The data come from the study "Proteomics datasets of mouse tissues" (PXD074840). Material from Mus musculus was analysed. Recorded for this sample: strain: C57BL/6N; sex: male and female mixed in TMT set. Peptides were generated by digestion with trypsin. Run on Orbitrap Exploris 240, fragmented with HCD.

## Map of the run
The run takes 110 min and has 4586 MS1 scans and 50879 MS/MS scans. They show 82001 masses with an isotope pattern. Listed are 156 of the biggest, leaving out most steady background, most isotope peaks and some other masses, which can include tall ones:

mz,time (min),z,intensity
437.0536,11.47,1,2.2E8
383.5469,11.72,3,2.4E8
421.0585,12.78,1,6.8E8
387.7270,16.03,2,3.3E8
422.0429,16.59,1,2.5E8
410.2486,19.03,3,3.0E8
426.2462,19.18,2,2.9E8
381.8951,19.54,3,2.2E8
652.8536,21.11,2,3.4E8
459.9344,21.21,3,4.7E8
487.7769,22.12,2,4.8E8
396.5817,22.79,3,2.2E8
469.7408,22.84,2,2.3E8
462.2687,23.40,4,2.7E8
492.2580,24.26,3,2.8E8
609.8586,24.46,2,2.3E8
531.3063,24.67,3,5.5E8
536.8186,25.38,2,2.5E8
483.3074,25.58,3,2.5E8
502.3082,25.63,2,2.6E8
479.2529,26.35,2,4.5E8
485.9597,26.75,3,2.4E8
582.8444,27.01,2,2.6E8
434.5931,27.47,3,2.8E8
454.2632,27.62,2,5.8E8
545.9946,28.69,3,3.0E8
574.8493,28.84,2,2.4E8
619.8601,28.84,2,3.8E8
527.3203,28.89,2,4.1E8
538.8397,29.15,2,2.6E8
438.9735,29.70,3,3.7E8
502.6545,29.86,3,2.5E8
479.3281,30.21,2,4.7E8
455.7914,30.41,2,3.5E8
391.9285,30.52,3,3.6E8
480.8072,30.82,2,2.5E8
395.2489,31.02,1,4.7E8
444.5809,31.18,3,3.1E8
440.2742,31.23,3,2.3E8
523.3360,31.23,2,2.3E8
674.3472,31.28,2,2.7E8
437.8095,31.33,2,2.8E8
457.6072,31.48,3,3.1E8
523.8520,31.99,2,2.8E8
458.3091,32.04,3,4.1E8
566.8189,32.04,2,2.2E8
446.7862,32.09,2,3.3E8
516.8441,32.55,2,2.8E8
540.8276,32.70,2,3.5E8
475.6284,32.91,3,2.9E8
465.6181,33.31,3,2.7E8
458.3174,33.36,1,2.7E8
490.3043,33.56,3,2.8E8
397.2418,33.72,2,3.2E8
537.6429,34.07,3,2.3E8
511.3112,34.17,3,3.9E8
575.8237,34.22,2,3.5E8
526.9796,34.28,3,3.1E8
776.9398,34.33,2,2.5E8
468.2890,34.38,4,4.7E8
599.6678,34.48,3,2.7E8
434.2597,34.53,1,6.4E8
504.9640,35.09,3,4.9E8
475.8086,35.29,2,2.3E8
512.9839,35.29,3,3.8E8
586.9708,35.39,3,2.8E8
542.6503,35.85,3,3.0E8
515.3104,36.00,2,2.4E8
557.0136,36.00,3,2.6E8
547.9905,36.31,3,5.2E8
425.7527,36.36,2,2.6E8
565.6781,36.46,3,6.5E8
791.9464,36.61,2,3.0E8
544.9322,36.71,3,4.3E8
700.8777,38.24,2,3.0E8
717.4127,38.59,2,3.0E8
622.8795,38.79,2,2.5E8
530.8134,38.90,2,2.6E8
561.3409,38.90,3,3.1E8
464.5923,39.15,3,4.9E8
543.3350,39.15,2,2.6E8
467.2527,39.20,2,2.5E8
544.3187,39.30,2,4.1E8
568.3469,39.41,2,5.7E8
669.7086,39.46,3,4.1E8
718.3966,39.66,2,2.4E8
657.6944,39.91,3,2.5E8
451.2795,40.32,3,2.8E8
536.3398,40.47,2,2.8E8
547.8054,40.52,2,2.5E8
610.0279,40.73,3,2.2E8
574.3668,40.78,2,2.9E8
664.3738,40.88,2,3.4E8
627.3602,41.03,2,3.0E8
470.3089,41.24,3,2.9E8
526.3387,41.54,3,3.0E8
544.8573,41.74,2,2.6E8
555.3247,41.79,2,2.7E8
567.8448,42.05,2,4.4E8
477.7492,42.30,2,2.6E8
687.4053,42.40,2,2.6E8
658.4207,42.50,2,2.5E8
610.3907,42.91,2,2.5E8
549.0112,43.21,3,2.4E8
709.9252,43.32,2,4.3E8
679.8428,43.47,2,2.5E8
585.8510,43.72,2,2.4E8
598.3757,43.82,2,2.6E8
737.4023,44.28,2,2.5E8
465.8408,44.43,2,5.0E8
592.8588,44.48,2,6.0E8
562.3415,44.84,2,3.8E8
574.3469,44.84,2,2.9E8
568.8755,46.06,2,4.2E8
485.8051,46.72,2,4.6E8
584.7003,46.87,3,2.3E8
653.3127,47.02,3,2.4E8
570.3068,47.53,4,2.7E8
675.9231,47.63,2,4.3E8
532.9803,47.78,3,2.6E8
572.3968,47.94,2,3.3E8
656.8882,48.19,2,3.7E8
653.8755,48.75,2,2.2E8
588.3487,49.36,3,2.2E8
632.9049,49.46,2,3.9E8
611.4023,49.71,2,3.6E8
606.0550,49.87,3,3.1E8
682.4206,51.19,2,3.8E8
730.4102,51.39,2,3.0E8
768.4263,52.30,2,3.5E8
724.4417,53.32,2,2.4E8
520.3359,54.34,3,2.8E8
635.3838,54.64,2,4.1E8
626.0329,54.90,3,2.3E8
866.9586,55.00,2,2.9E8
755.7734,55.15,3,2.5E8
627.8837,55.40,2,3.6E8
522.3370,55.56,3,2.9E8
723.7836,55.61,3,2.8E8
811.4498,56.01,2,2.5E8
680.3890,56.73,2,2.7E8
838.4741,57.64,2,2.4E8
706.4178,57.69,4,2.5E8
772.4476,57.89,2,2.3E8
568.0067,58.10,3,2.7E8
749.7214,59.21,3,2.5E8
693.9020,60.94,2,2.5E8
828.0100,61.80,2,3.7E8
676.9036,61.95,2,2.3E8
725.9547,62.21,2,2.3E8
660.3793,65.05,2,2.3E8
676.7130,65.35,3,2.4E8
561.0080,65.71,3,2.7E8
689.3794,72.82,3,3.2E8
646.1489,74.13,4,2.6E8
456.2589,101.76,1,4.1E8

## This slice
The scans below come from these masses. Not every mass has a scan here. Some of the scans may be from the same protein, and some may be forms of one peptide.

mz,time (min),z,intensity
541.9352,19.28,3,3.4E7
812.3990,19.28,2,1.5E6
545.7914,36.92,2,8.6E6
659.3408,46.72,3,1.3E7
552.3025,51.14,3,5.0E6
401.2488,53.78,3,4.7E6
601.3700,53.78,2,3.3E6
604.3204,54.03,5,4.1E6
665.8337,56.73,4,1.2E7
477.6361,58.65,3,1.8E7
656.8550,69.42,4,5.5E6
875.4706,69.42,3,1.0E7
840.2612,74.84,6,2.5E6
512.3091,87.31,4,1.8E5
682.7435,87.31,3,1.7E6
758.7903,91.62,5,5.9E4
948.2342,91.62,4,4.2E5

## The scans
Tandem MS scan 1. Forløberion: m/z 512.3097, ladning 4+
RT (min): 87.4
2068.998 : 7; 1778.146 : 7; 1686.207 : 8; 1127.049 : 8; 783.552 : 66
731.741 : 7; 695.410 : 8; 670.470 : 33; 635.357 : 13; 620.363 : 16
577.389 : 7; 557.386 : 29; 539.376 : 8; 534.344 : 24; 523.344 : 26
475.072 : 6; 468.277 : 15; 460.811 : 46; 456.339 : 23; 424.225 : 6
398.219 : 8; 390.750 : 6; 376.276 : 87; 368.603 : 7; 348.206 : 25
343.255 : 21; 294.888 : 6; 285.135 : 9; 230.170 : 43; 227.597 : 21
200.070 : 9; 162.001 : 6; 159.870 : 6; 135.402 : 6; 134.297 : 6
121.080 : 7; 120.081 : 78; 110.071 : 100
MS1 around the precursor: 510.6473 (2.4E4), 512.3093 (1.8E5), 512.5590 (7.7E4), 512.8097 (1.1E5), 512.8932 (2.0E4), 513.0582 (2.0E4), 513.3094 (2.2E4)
Fragment annotation: 376.276 y1; 523.344 y2; 343.255 b1; 456.339 b2; 557.386 b3; 670.470 b4; 783.552 b5; 460.811 b6^2; 534.344 b7^2; 620.363 y3-NH3; 539.376 b3-H2O; 285.135 int HF; 398.219 int IHF; 110.071 H immonium; 120.081 F immonium; 230.170 tag ion
Rank 1: [TMT6plex]-LLTIIHFINDNFK[TMT6plex] 99%

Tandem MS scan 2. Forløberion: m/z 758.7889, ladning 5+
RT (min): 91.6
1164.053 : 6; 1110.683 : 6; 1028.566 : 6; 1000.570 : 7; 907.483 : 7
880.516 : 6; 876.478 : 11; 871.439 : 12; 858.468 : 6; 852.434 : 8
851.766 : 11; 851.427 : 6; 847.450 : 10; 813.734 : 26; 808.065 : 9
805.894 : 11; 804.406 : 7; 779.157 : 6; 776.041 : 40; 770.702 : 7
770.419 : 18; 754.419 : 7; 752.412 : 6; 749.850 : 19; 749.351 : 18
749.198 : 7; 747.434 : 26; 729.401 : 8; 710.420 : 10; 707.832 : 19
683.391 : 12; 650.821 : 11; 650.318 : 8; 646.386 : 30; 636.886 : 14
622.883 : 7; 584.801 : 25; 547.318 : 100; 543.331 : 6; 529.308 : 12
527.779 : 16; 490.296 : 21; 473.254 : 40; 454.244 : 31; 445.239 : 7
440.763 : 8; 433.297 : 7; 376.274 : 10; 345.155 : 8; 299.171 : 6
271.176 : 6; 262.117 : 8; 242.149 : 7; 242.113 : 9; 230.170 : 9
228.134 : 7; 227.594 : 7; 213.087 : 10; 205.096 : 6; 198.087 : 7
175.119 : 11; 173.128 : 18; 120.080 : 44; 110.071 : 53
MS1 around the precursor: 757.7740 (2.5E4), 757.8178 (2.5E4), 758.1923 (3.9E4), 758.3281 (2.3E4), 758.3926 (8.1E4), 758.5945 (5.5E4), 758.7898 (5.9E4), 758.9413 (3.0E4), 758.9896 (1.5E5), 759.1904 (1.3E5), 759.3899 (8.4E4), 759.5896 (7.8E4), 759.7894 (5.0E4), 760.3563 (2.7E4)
Fragment annotation: 175.119 y1; 490.296 y4; 547.318 y5; 646.386 y6; 747.434 y7; 876.478 y8; 473.254 b2; 683.391 b4; 770.419 b5; 907.483 b6; 454.244 b6^2; 527.779 b7^2; 584.801 b8^2; 650.318 b9^2; 707.832 b10^2; 871.439 b13^2; 776.041 b18^3; 813.734 b19^3; 851.427 b20^3; 271.176 y2-NH3; 529.308 y5-H2O; 752.412 b5-H2O; 445.239 b6-H2O^2; 749.351 b11-H2O^2; 749.850 b11-NH3^2; 805.894 b12-H2O^2; 205.096 int FG; 213.087 int DP; 228.134 int NL; 262.117 int FN; 110.071 H immonium; 120.080 F immonium; 230.170 tag ion; 650.821 b9^2 M+1; 851.766 b20^3 M+1
Rank 1: [TMT6plex]-QDPLSHFNMDTLLMTTHNLLFGGTETVGTTLR 99%

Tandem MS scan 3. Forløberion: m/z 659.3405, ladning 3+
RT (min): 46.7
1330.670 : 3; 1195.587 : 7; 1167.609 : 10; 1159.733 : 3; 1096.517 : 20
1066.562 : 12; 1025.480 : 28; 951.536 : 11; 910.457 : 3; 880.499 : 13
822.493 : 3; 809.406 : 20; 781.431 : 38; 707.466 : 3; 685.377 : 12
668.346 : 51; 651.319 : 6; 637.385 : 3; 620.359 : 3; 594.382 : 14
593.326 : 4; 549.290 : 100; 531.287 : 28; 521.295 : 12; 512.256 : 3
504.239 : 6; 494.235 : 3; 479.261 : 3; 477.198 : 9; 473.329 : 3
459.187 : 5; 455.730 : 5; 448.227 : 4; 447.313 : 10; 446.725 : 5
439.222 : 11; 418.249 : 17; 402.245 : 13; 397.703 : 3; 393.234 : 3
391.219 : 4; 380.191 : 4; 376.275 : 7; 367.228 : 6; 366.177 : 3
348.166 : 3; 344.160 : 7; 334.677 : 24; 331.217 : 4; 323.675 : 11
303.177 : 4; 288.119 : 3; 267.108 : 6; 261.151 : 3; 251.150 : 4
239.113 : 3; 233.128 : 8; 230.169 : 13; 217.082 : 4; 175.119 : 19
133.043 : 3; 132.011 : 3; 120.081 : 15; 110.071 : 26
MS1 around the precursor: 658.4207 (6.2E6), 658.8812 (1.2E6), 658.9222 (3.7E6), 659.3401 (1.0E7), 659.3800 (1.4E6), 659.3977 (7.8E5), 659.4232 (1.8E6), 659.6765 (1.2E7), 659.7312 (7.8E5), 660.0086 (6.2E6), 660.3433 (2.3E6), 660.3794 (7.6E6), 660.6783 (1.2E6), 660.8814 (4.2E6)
Fragment annotation: 175.119 y1; 303.177 y2; 402.245 y3; 531.287 y4; 668.346 y5; 334.677 y5^2; 781.431 y6; 391.219 y6^2; 880.499 y7; 951.536 y8; 1066.562 y9; 1167.609 y10; 1330.670 y11; 331.217 b1; 418.249 b2; 549.290 b3; 809.406 b5; 910.457 b6; 1025.480 b7; 1096.517 b8; 1195.587 b9; 651.319 y5-NH3; 521.295 a3; 217.082 int TD; 239.113 int HE-CO; 251.150 int IH; 267.108 int HE; 288.119 int TDA; 348.166 int HEV-H2O; 366.177 int HEV; 380.191 int IHE; 477.198 int PYTD; 479.261 int VIHE; 494.235 int HEVQ; 110.071 H immonium; 230.169 tag ion
Rank 1: [TMT6plex]-TSMPYTDAVIHEVQR 99%

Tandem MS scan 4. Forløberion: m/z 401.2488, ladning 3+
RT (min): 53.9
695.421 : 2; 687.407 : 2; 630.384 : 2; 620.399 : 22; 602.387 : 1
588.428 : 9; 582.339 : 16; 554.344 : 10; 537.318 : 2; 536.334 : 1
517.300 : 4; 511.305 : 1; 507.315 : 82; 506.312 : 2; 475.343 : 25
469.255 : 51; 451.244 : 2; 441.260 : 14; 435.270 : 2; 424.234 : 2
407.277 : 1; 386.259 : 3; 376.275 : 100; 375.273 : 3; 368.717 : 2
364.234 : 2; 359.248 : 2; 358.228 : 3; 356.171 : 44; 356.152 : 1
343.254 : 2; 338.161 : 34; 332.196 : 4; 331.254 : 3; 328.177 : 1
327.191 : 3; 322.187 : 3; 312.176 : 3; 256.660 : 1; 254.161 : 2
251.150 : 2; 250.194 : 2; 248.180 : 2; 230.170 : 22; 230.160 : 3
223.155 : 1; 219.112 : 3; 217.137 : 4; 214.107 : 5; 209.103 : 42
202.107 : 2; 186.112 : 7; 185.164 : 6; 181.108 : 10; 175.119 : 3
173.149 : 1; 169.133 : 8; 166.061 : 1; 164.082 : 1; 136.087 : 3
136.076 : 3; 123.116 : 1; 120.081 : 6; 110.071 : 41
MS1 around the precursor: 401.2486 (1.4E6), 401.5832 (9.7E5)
Fragment annotation: 376.275 y1; 507.315 y2; 254.161 y2^2; 620.399 y3; 209.103 b2; 356.171 b3; 469.255 b4; 582.339 b5; 695.421 b6; 359.248 y1-NH3; 602.387 y3-H2O; 338.161 b3-H2O; 451.244 b4-H2O; 181.108 a2; 328.177 a3; 441.260 a4; 554.344 a5; 219.112 int AF; 332.196 int AFL; 110.071 H immonium; 120.081 F immonium; 230.170 tag ion
Rank 1: HAFLILMK[TMT6plex] 99%

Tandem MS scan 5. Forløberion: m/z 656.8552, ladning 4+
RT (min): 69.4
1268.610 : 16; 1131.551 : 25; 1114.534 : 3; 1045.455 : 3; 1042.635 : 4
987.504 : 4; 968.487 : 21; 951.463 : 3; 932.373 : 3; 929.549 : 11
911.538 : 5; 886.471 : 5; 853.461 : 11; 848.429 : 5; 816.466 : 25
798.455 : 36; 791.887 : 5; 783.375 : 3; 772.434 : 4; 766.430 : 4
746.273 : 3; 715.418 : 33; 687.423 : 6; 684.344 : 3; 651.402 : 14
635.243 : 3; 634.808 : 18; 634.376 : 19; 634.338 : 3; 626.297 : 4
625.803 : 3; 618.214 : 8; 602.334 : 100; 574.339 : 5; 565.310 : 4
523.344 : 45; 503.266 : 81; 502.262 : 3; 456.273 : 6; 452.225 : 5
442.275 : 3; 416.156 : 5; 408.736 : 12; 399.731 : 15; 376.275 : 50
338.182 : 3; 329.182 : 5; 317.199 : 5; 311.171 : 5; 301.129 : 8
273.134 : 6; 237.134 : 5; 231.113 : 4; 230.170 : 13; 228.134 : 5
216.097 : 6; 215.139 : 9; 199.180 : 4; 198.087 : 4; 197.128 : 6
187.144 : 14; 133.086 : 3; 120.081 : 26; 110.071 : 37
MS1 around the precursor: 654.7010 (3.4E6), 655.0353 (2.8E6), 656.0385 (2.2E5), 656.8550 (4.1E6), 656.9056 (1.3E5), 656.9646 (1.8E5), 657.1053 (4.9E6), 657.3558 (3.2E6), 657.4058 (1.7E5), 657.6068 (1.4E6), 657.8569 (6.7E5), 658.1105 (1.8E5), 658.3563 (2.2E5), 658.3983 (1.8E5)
Fragment annotation: 376.275 y1; 523.344 y2; 651.402 y3; 766.430 y4; 853.461 y5; 968.487 y6; 1131.551 y7; 1268.610 y8; 634.808 y8^2; 684.344 y9^2; 791.887 y11^2; 848.429 y12^2; 503.266 b3; 602.334 b4; 715.418 b5; 816.466 b6; 929.549 b7; 1042.635 b8; 886.471 b14^2; 987.504 b16^2; 634.376 y3-NH3; 951.463 y6-NH3; 1114.534 y7-NH3; 625.803 y8-H2O^2; 626.297 y8-NH3^2; 783.375 y11-NH3^2; 798.455 b6-H2O; 911.538 b7-H2O; 574.339 a4; 687.423 a5; 187.144 int IT-CO; 197.128 int IT-H2O; 198.087 int NT-H2O; 215.139 int IT; 216.097 int NT; 228.134 int LN; 237.134 int VH; 273.134 int HY-CO; 301.129 int HY; 311.171 int LNT-H2O; 329.182 int LNT; 338.182 int TVH; 416.156 int HYD; 452.225 int NTVH; 110.071 H immonium; 120.081 F immonium; 230.170 tag ion
Rank 1: [TMT6plex]-GTDVITLLNTVHYDSDQFK[TMT6plex] 99%

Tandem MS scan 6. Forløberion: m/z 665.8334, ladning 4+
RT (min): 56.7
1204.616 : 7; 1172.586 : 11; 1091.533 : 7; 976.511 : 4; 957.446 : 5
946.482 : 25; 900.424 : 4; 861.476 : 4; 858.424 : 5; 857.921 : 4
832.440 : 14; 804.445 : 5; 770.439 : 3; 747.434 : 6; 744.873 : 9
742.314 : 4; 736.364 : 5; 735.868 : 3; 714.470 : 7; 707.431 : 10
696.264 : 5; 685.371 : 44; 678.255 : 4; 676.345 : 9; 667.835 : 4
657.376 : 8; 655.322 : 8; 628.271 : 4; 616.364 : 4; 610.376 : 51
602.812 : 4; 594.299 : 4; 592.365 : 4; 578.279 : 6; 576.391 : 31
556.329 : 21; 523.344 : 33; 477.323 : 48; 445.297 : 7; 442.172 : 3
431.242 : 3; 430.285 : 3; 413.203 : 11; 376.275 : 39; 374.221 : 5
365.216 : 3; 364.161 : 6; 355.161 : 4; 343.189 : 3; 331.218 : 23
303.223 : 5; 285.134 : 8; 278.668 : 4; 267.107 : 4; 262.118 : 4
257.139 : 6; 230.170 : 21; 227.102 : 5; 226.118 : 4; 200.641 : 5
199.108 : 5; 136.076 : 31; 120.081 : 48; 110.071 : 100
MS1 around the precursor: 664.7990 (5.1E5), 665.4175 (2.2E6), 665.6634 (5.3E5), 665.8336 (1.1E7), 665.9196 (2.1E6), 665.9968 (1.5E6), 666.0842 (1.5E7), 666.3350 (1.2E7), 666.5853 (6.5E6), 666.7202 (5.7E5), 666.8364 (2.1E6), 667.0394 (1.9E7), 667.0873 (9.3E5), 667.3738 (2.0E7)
Fragment annotation: 376.275 y1; 523.344 y2; 610.376 y3; 747.434 y4; 374.221 y4^2; 861.476 y5; 431.242 y5^2; 976.511 y6; 1091.533 y7; 1204.616 y8; 602.812 y8^2; 676.345 y9^2; 744.873 y10^2; 857.921 y12^2; 331.218 b1; 556.329 b3; 685.371 b4; 832.440 b5; 946.482 b6; 1172.586 b8; 655.322 b9^2; 900.424 b13^2; 957.446 b14^2; 592.365 y3-H2O; 365.216 y4-H2O^2; 594.299 y8-NH3^2; 667.835 y9-NH3^2; 735.868 y10-H2O^2; 736.364 y10-NH3^2; 303.223 a1; 657.376 a4; 804.445 a5; 199.108 int PE-CO; 226.118 int PQ; 227.102 int PE; 257.139 int HF-CO; 262.118 int FN; 267.107 int EH; 285.134 int HF; 355.161 int PQE; 364.161 int PEH; 110.071 H immonium; 120.081 F immonium; 230.170 tag ion; 858.424 y12^2 M+1
Rank 1: [TMT6plex]-TPQEFNPEHFLDDNHSFK[TMT6plex] 99%

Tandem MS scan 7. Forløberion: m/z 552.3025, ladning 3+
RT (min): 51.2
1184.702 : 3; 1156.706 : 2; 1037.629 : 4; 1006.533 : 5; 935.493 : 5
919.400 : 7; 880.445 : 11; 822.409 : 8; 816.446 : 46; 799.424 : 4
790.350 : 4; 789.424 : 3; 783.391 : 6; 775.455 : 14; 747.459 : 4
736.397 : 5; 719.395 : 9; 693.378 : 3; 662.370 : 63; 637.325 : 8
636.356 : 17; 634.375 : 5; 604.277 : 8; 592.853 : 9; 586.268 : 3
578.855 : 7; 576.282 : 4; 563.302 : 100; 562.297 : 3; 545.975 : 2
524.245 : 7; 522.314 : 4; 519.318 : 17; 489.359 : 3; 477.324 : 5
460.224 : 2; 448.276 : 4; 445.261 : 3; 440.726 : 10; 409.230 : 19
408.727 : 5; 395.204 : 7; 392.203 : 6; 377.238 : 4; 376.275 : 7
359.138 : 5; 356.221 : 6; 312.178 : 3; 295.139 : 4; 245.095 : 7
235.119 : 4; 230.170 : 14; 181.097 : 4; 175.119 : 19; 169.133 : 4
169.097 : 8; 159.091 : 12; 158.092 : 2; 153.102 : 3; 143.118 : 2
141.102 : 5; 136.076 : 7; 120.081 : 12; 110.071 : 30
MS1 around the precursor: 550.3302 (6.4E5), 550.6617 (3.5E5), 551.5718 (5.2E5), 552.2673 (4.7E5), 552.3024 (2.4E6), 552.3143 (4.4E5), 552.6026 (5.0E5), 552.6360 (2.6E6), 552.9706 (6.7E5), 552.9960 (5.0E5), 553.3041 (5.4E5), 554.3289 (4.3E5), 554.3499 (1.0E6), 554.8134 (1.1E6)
Fragment annotation: 175.119 y1; 312.178 y2; 409.230 y3; 522.314 y4; 636.356 y5; 783.391 y6; 392.203 y6^2; 880.445 y7; 440.726 y7^2; 377.238 b1; 448.276 b2; 563.302 b3; 662.370 b4; 775.455 b5; 158.092 y1-NH3; 719.395 y6-CH4SO; 816.446 y7-CH4SO; 408.727 y7-CH4SO^2; 634.375 a4; 747.459 a5; 235.119 int PH; 245.095 int PM[Oxidation]; 359.138 int PM[Oxidation]N; 110.071 H immonium; 120.081 F immonium; 230.170 tag ion
Rank 1: [TMT6plex]-FADVIPM[Oxidation]NLPHR 99%
Likely co-fragmented peptide: [TMT6plex]-DDGSWEVIEGYR (3+, m/z 552.27): 395.204 y3; 460.224 b2; 524.245 y4; 604.277 b4; 637.325 y5; 736.397 y6; 790.350 b5; 919.400 b6

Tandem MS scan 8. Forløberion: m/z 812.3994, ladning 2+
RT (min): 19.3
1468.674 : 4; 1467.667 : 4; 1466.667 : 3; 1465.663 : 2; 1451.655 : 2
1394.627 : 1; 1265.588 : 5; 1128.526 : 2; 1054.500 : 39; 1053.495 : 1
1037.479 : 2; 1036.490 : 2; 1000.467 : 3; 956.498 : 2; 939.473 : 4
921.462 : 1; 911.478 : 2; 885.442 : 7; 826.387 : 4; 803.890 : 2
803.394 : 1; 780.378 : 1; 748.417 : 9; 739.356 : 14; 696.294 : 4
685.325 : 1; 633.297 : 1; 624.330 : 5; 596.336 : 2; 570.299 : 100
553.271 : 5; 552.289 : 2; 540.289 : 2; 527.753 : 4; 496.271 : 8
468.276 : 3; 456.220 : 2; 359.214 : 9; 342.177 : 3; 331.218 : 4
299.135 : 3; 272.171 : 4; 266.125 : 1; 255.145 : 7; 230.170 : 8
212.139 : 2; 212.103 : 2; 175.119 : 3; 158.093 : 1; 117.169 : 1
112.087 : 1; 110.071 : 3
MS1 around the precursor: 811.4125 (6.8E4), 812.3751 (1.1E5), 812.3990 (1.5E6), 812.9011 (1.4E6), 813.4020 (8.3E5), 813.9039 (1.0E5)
Fragment annotation: 175.119 y1; 272.171 y2; 570.299 y5; 685.325 y6; 885.442 y8; 1000.467 y9; 1128.526 y10; 359.214 b1; 496.271 b2; 624.330 b3; 739.356 b4; 826.387 b5; 939.473 b6; 1054.500 b7; 527.753 b7^2; 1265.588 b9; 633.297 b9^2; 158.093 y1-NH3; 255.145 y2-NH3; 342.177 y3-NH3; 456.220 y4-NH3; 552.289 y5-H2O; 553.271 y5-NH3; 921.462 b6-H2O; 1036.490 b7-H2O; 1037.479 b7-NH3; 331.218 a1; 468.276 a2; 596.336 a3; 911.478 a6; 803.394 precursor-H2O^2; 803.890 precursor-NH3^2; 212.103 int PN; 266.125 int HQ; 299.135 int PNS; 110.071 H immonium; 112.087 R-NH3 immonium; 230.170 tag ion
Rank 1: [TMT6plex]-EHQDSLDPNSPR 99%

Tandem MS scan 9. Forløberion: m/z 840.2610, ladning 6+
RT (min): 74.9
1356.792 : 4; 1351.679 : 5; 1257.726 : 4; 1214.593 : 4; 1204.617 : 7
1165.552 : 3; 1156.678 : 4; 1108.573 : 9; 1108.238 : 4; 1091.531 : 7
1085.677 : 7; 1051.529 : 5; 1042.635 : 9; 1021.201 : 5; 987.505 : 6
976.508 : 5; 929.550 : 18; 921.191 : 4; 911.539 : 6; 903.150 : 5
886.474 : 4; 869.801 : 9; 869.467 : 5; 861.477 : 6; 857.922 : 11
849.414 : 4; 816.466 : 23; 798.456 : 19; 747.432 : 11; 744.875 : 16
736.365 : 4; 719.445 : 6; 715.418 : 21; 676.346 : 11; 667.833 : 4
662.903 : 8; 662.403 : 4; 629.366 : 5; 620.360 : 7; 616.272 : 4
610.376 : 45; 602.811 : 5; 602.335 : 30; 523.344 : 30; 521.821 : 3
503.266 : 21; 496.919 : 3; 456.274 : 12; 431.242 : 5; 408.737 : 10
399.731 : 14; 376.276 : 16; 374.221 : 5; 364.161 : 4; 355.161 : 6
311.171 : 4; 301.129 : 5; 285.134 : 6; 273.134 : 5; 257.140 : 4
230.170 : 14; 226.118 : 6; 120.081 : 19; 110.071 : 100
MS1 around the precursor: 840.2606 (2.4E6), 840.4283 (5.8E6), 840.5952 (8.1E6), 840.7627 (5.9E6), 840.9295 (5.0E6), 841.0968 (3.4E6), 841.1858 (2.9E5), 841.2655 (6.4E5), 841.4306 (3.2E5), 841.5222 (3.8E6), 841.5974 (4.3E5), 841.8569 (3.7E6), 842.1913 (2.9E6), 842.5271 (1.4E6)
Against scan 6, this peptide measures about 2376.22 Da heavier. Recurring here: scan 6's y5^2, y6, y7, y8, y8^2, y9^2, y10^2 and y12^2.
Fragment annotation: 376.276 y1; 523.344 y2; 610.376 y3; 747.432 y4; 374.221 y4^2; 861.477 y5; 431.242 y5^2; 976.508 y6; 1091.531 y7; 1204.617 y8; 602.811 y8^2; 1351.679 y9; 676.346 y9^2; 744.875 y10^2; 496.919 y10^3; 857.922 y12^2; 1165.552 y17^2; 503.266 b3; 602.335 b4; 715.418 b5; 816.466 b6; 929.550 b7; 1042.635 b8; 1156.678 b9; 1257.726 b10; 1356.792 b11; 886.474 b14^2; 987.505 b16^2; 1051.529 b17^2; 869.467 b19^3; 903.150 b20^3; 1021.201 b23^3; 1108.238 b25^3; 667.833 y9-NH3^2; 736.365 y10-NH3^2; 849.414 y12-NH3^2; 798.456 b6-H2O; 911.539 b7-H2O; 226.118 int PQ; 257.140 int HF-CO; 273.134 int HY-CO; 285.134 int HF; 301.129 int HY; 355.161 int PQE; 364.161 int PEH; 616.272 int PQEFN; 110.071 H immonium; 120.081 F immonium; 230.170 tag ion; 869.801 b19^3 M+1; 1108.573 b25^3 M+1
Rank 1: [TMT6plex]-GTDVITLLNTVHYDSDQFK[TMT6plex]TPQEFNPEHFLDDNHSFK[TMT6plex] 99%

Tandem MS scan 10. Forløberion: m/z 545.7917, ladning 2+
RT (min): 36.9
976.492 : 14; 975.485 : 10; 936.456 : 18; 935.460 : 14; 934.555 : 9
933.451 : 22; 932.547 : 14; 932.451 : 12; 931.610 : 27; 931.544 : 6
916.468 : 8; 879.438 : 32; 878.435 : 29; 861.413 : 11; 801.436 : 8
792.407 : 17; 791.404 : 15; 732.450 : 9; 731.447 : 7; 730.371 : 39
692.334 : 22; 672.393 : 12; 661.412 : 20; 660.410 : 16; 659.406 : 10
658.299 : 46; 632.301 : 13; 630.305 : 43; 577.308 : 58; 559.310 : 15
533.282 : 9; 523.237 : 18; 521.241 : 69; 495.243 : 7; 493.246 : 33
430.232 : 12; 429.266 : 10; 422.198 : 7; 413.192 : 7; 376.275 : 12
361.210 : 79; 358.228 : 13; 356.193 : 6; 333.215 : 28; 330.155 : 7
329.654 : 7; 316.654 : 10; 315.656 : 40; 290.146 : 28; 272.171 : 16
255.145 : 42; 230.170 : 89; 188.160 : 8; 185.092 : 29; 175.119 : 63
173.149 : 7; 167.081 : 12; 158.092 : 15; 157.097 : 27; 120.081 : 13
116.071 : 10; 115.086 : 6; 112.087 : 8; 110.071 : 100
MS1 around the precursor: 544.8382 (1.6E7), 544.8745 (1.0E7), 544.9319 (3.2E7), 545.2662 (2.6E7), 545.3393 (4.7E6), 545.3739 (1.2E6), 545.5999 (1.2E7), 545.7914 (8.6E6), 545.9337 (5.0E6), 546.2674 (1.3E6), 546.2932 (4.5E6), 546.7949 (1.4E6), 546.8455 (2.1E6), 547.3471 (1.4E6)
Fragment annotation: 175.119 y1; 290.146 y2; 730.371 y6; 361.210 b1; 559.310 b3; 672.393 b4; 801.436 b5; 916.468 b6; 158.092 y1-NH3; 333.215 a1; 112.087 R-NH3 immonium; 230.170 tag ion
Rank 1: [TMT6plex]-MPTLEDR 95%
Likely co-fragmented peptide: [TMT6plex]-MC[Carbamidomethyl]HPSVDGFTPR (3+, m/z 544.93): 272.171 y2; 521.241 b2; 577.308 y5; 658.299 b3; 692.334 y6; 791.404 y7; 878.435 y8; 975.485 y9

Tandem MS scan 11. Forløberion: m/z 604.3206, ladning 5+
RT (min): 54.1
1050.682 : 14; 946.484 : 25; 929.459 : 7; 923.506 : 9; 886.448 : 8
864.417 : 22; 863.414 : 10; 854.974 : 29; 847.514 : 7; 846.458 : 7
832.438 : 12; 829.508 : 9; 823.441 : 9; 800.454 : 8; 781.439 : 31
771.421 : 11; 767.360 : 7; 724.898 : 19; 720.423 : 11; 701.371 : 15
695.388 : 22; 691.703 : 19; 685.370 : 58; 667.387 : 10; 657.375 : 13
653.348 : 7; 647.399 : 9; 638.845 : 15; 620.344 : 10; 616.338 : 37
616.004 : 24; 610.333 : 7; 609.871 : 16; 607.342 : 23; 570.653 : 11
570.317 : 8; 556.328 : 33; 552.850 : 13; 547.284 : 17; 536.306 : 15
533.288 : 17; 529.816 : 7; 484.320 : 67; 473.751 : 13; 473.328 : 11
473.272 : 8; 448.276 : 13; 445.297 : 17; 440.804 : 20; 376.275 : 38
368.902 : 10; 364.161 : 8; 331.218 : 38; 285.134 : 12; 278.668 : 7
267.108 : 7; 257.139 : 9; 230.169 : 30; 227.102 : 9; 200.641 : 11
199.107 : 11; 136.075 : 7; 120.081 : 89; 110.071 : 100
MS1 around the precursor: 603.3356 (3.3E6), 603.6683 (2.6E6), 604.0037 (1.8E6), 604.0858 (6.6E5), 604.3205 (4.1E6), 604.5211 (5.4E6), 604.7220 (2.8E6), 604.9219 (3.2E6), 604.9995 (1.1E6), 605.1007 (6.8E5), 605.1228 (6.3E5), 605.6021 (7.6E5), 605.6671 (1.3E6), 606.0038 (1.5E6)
Against scan 6, the neutral mass is about 357.26 Da heavier. The peaks in common include scan 6's b1, b3, b4, b5, b6 and y1. Shifted by that mass, divided by the ion's charge: that scan's y4^2 to 552.850 (y5^2 here), y5^2 to 609.871 (y6^2 here), y8^2 to 781.439 (y9^2 here), y9^2 to 854.974 (y10^2 here), y10^2 to 923.506 (y11^2 here).
Fragment annotation: 376.275 y1; 440.804 y3^2; 484.320 y4^2; 552.850 y5^2; 368.902 y5^3; 609.871 y6^2; 667.387 y7^2; 724.898 y8^2; 781.439 y9^2; 854.974 y10^2; 570.317 y10^3; 923.506 y11^2; 616.004 y11^3; 331.218 b1; 556.328 b3; 685.370 b4; 832.438 b5; 946.484 b6; 846.458 y10-NH3^2; 929.459 b6-NH3; 657.375 a4; 199.107 int PE-CO; 227.102 int PE; 257.139 int HF-CO; 267.108 int EH; 285.134 int HF; 364.161 int PEH; 110.071 H immonium; 120.081 F immonium; 230.169 tag ion; 570.653 y10^3 M+1; 616.338 y11^3 M+1
Rank 1: [TMT6plex]-TPQEFNPEHFLDDNHSFK[TMT6plex]K[TMT6plex] 99%

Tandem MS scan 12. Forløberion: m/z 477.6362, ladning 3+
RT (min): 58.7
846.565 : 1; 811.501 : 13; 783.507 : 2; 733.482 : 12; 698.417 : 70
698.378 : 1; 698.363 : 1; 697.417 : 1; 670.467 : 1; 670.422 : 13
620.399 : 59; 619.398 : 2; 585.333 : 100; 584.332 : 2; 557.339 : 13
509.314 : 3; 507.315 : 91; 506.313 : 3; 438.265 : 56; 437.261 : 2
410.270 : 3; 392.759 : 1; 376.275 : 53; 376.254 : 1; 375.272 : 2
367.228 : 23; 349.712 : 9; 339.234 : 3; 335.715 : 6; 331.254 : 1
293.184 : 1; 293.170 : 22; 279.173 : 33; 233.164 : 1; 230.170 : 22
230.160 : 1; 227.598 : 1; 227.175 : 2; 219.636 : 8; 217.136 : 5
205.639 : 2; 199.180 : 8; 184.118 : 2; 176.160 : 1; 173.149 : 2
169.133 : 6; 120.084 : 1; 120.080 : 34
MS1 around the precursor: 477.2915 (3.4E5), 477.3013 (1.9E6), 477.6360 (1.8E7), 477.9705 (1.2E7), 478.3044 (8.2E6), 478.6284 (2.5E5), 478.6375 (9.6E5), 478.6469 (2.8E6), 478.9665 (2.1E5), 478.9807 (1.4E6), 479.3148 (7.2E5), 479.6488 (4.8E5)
Against scan 4, the neutral mass is about 229.16 Da heavier. Shared peaks include that scan's y1, y2 and y3. Shifted by that mass: that scan's b2 to 438.265, b3 to 585.333, b4 to 698.417, b5 to 811.501.
Fragment annotation: 376.275 y1; 507.315 y2; 620.399 y3; 733.482 y4; 846.565 y5; 367.228 b1; 184.118 b1^2; 438.265 b2; 219.636 b2^2; 585.333 b3; 293.170 b3^2; 698.417 b4; 349.712 b4^2; 811.501 b5; 339.234 a1; 410.270 a2; 557.339 a3; 670.422 a4; 783.507 a5; 199.180 int LI-CO; 227.175 int LI; 120.080 F immonium; 230.170 tag ion
Rank 1: [TMT6plex]-HAFLILMK[TMT6plex] 99%

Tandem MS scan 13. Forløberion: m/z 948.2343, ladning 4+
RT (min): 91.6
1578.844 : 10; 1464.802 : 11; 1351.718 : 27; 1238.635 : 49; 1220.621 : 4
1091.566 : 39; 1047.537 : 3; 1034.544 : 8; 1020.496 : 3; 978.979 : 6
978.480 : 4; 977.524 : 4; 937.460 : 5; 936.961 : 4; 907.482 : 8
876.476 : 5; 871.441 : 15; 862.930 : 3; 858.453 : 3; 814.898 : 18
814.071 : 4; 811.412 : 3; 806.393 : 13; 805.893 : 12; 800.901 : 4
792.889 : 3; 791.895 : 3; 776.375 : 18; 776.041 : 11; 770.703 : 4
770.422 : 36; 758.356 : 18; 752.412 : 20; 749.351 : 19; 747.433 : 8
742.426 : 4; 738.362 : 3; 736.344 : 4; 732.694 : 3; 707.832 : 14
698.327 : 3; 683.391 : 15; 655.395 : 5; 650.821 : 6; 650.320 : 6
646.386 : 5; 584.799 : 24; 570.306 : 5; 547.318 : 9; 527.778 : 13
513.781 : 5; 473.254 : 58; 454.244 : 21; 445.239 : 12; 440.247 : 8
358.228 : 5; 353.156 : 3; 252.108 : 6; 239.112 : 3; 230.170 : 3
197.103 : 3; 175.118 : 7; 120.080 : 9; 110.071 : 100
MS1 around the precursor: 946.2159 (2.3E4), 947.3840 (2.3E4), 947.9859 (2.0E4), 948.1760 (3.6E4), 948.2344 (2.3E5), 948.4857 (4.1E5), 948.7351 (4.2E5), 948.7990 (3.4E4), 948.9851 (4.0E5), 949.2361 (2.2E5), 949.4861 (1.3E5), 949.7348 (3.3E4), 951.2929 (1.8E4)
The same neutral mass as scan 2, at another charge and at about the same time. Recurring here: that scan's b10^2, b13^2, b18^3, y1, y5, y6, y7 and y8.
Fragment annotation: 175.118 y1; 547.318 y5; 646.386 y6; 747.433 y7; 876.476 y8; 977.524 y9; 1034.544 y10; 1091.566 y11; 1238.635 y12; 1351.718 y13; 1464.802 y14; 1578.844 y15; 858.453 y16^2; 358.228 b1; 473.254 b2; 570.306 b3; 683.391 b4; 770.422 b5; 907.482 b6; 454.244 b6^2; 527.778 b7^2; 584.799 b8^2; 650.320 b9^2; 707.832 b10^2; 758.356 b11^2; 814.898 b12^2; 871.441 b13^2; 936.961 b14^2; 776.041 b18^3; 1220.621 y12-H2O; 752.412 b5-H2O; 445.239 b6-H2O^2; 749.351 b11-H2O^2; 805.893 b12-H2O^2; 806.393 b12-NH3^2; 862.930 b13-NH3^2; 978.480 b15-H2O^2; 978.979 b15-NH3^2; 655.395 a4; 742.426 a5; 239.112 int TH; 252.108 int HN; 353.156 int THN; 110.071 H immonium; 120.080 F immonium; 230.170 tag ion; 650.821 b9^2 M+1; 776.375 b18^3 M+1; 937.460 b14^2 M+1
Rank 1: [TMT6plex]-QDPLSHFNMDTLLMTTHNLLFGGTETVGTTLR 99%

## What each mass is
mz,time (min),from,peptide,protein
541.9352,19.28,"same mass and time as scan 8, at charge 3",[TMT6plex]-EHQDSLDPNSPR,Cyp2f2
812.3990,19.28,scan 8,[TMT6plex]-EHQDSLDPNSPR,Cyp2f2
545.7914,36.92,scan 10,[TMT6plex]-MPTLEDR,Cyp2f2
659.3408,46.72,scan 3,[TMT6plex]-TSMPYTDAVIHEVQR,Cyp2f2
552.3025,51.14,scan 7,[TMT6plex]-FADVIPM[Oxidation]NLPHR,Cyp2f2
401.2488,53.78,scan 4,HAFLILMK[TMT6plex],Cyp2f2
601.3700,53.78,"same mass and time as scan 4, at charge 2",HAFLILMK[TMT6plex],Cyp2f2
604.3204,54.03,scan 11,[TMT6plex]-TPQEFNPEHFLDDNHSFK[TMT6plex]K[TMT6plex],Cyp2f2
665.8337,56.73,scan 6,[TMT6plex]-TPQEFNPEHFLDDNHSFK[TMT6plex],Cyp2f2
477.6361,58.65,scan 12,[TMT6plex]-HAFLILMK[TMT6plex],Cyp2f2
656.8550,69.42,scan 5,[TMT6plex]-GTDVITLLNTVHYDSDQFK[TMT6plex],Cyp2f2
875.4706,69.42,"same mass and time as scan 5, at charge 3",[TMT6plex]-GTDVITLLNTVHYDSDQFK[TMT6plex],Cyp2f2
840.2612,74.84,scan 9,[TMT6plex]-GTDVITLLNTVHYDSDQFK[TMT6plex]TPQEFNPEHFLDDNHSFK[TMT6plex],Cyp2f2
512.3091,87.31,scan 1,[TMT6plex]-LLTIIHFINDNFK[TMT6plex],Cyp2f2
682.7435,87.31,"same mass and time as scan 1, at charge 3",[TMT6plex]-LLTIIHFINDNFK[TMT6plex],Cyp2f2
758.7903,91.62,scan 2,[TMT6plex]-QDPLSHFNMDTLLMTTHNLLFGGTETVGTTLR,Cyp2f2
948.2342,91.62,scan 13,[TMT6plex]-QDPLSHFNMDTLLMTTHNLLFGGTETVGTTLR,Cyp2f2

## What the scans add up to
- Scans 1, 2, 3, 4, 5, 6, 7, 8, 9, 10, 11, 12 and 13: 11 peptides of Cytochrome P450 2F2 (Cyp2f2, P33267). These scans cover residues 195-207, 251-262, 277-316, 337-370 and 385-422 of its 491 residues.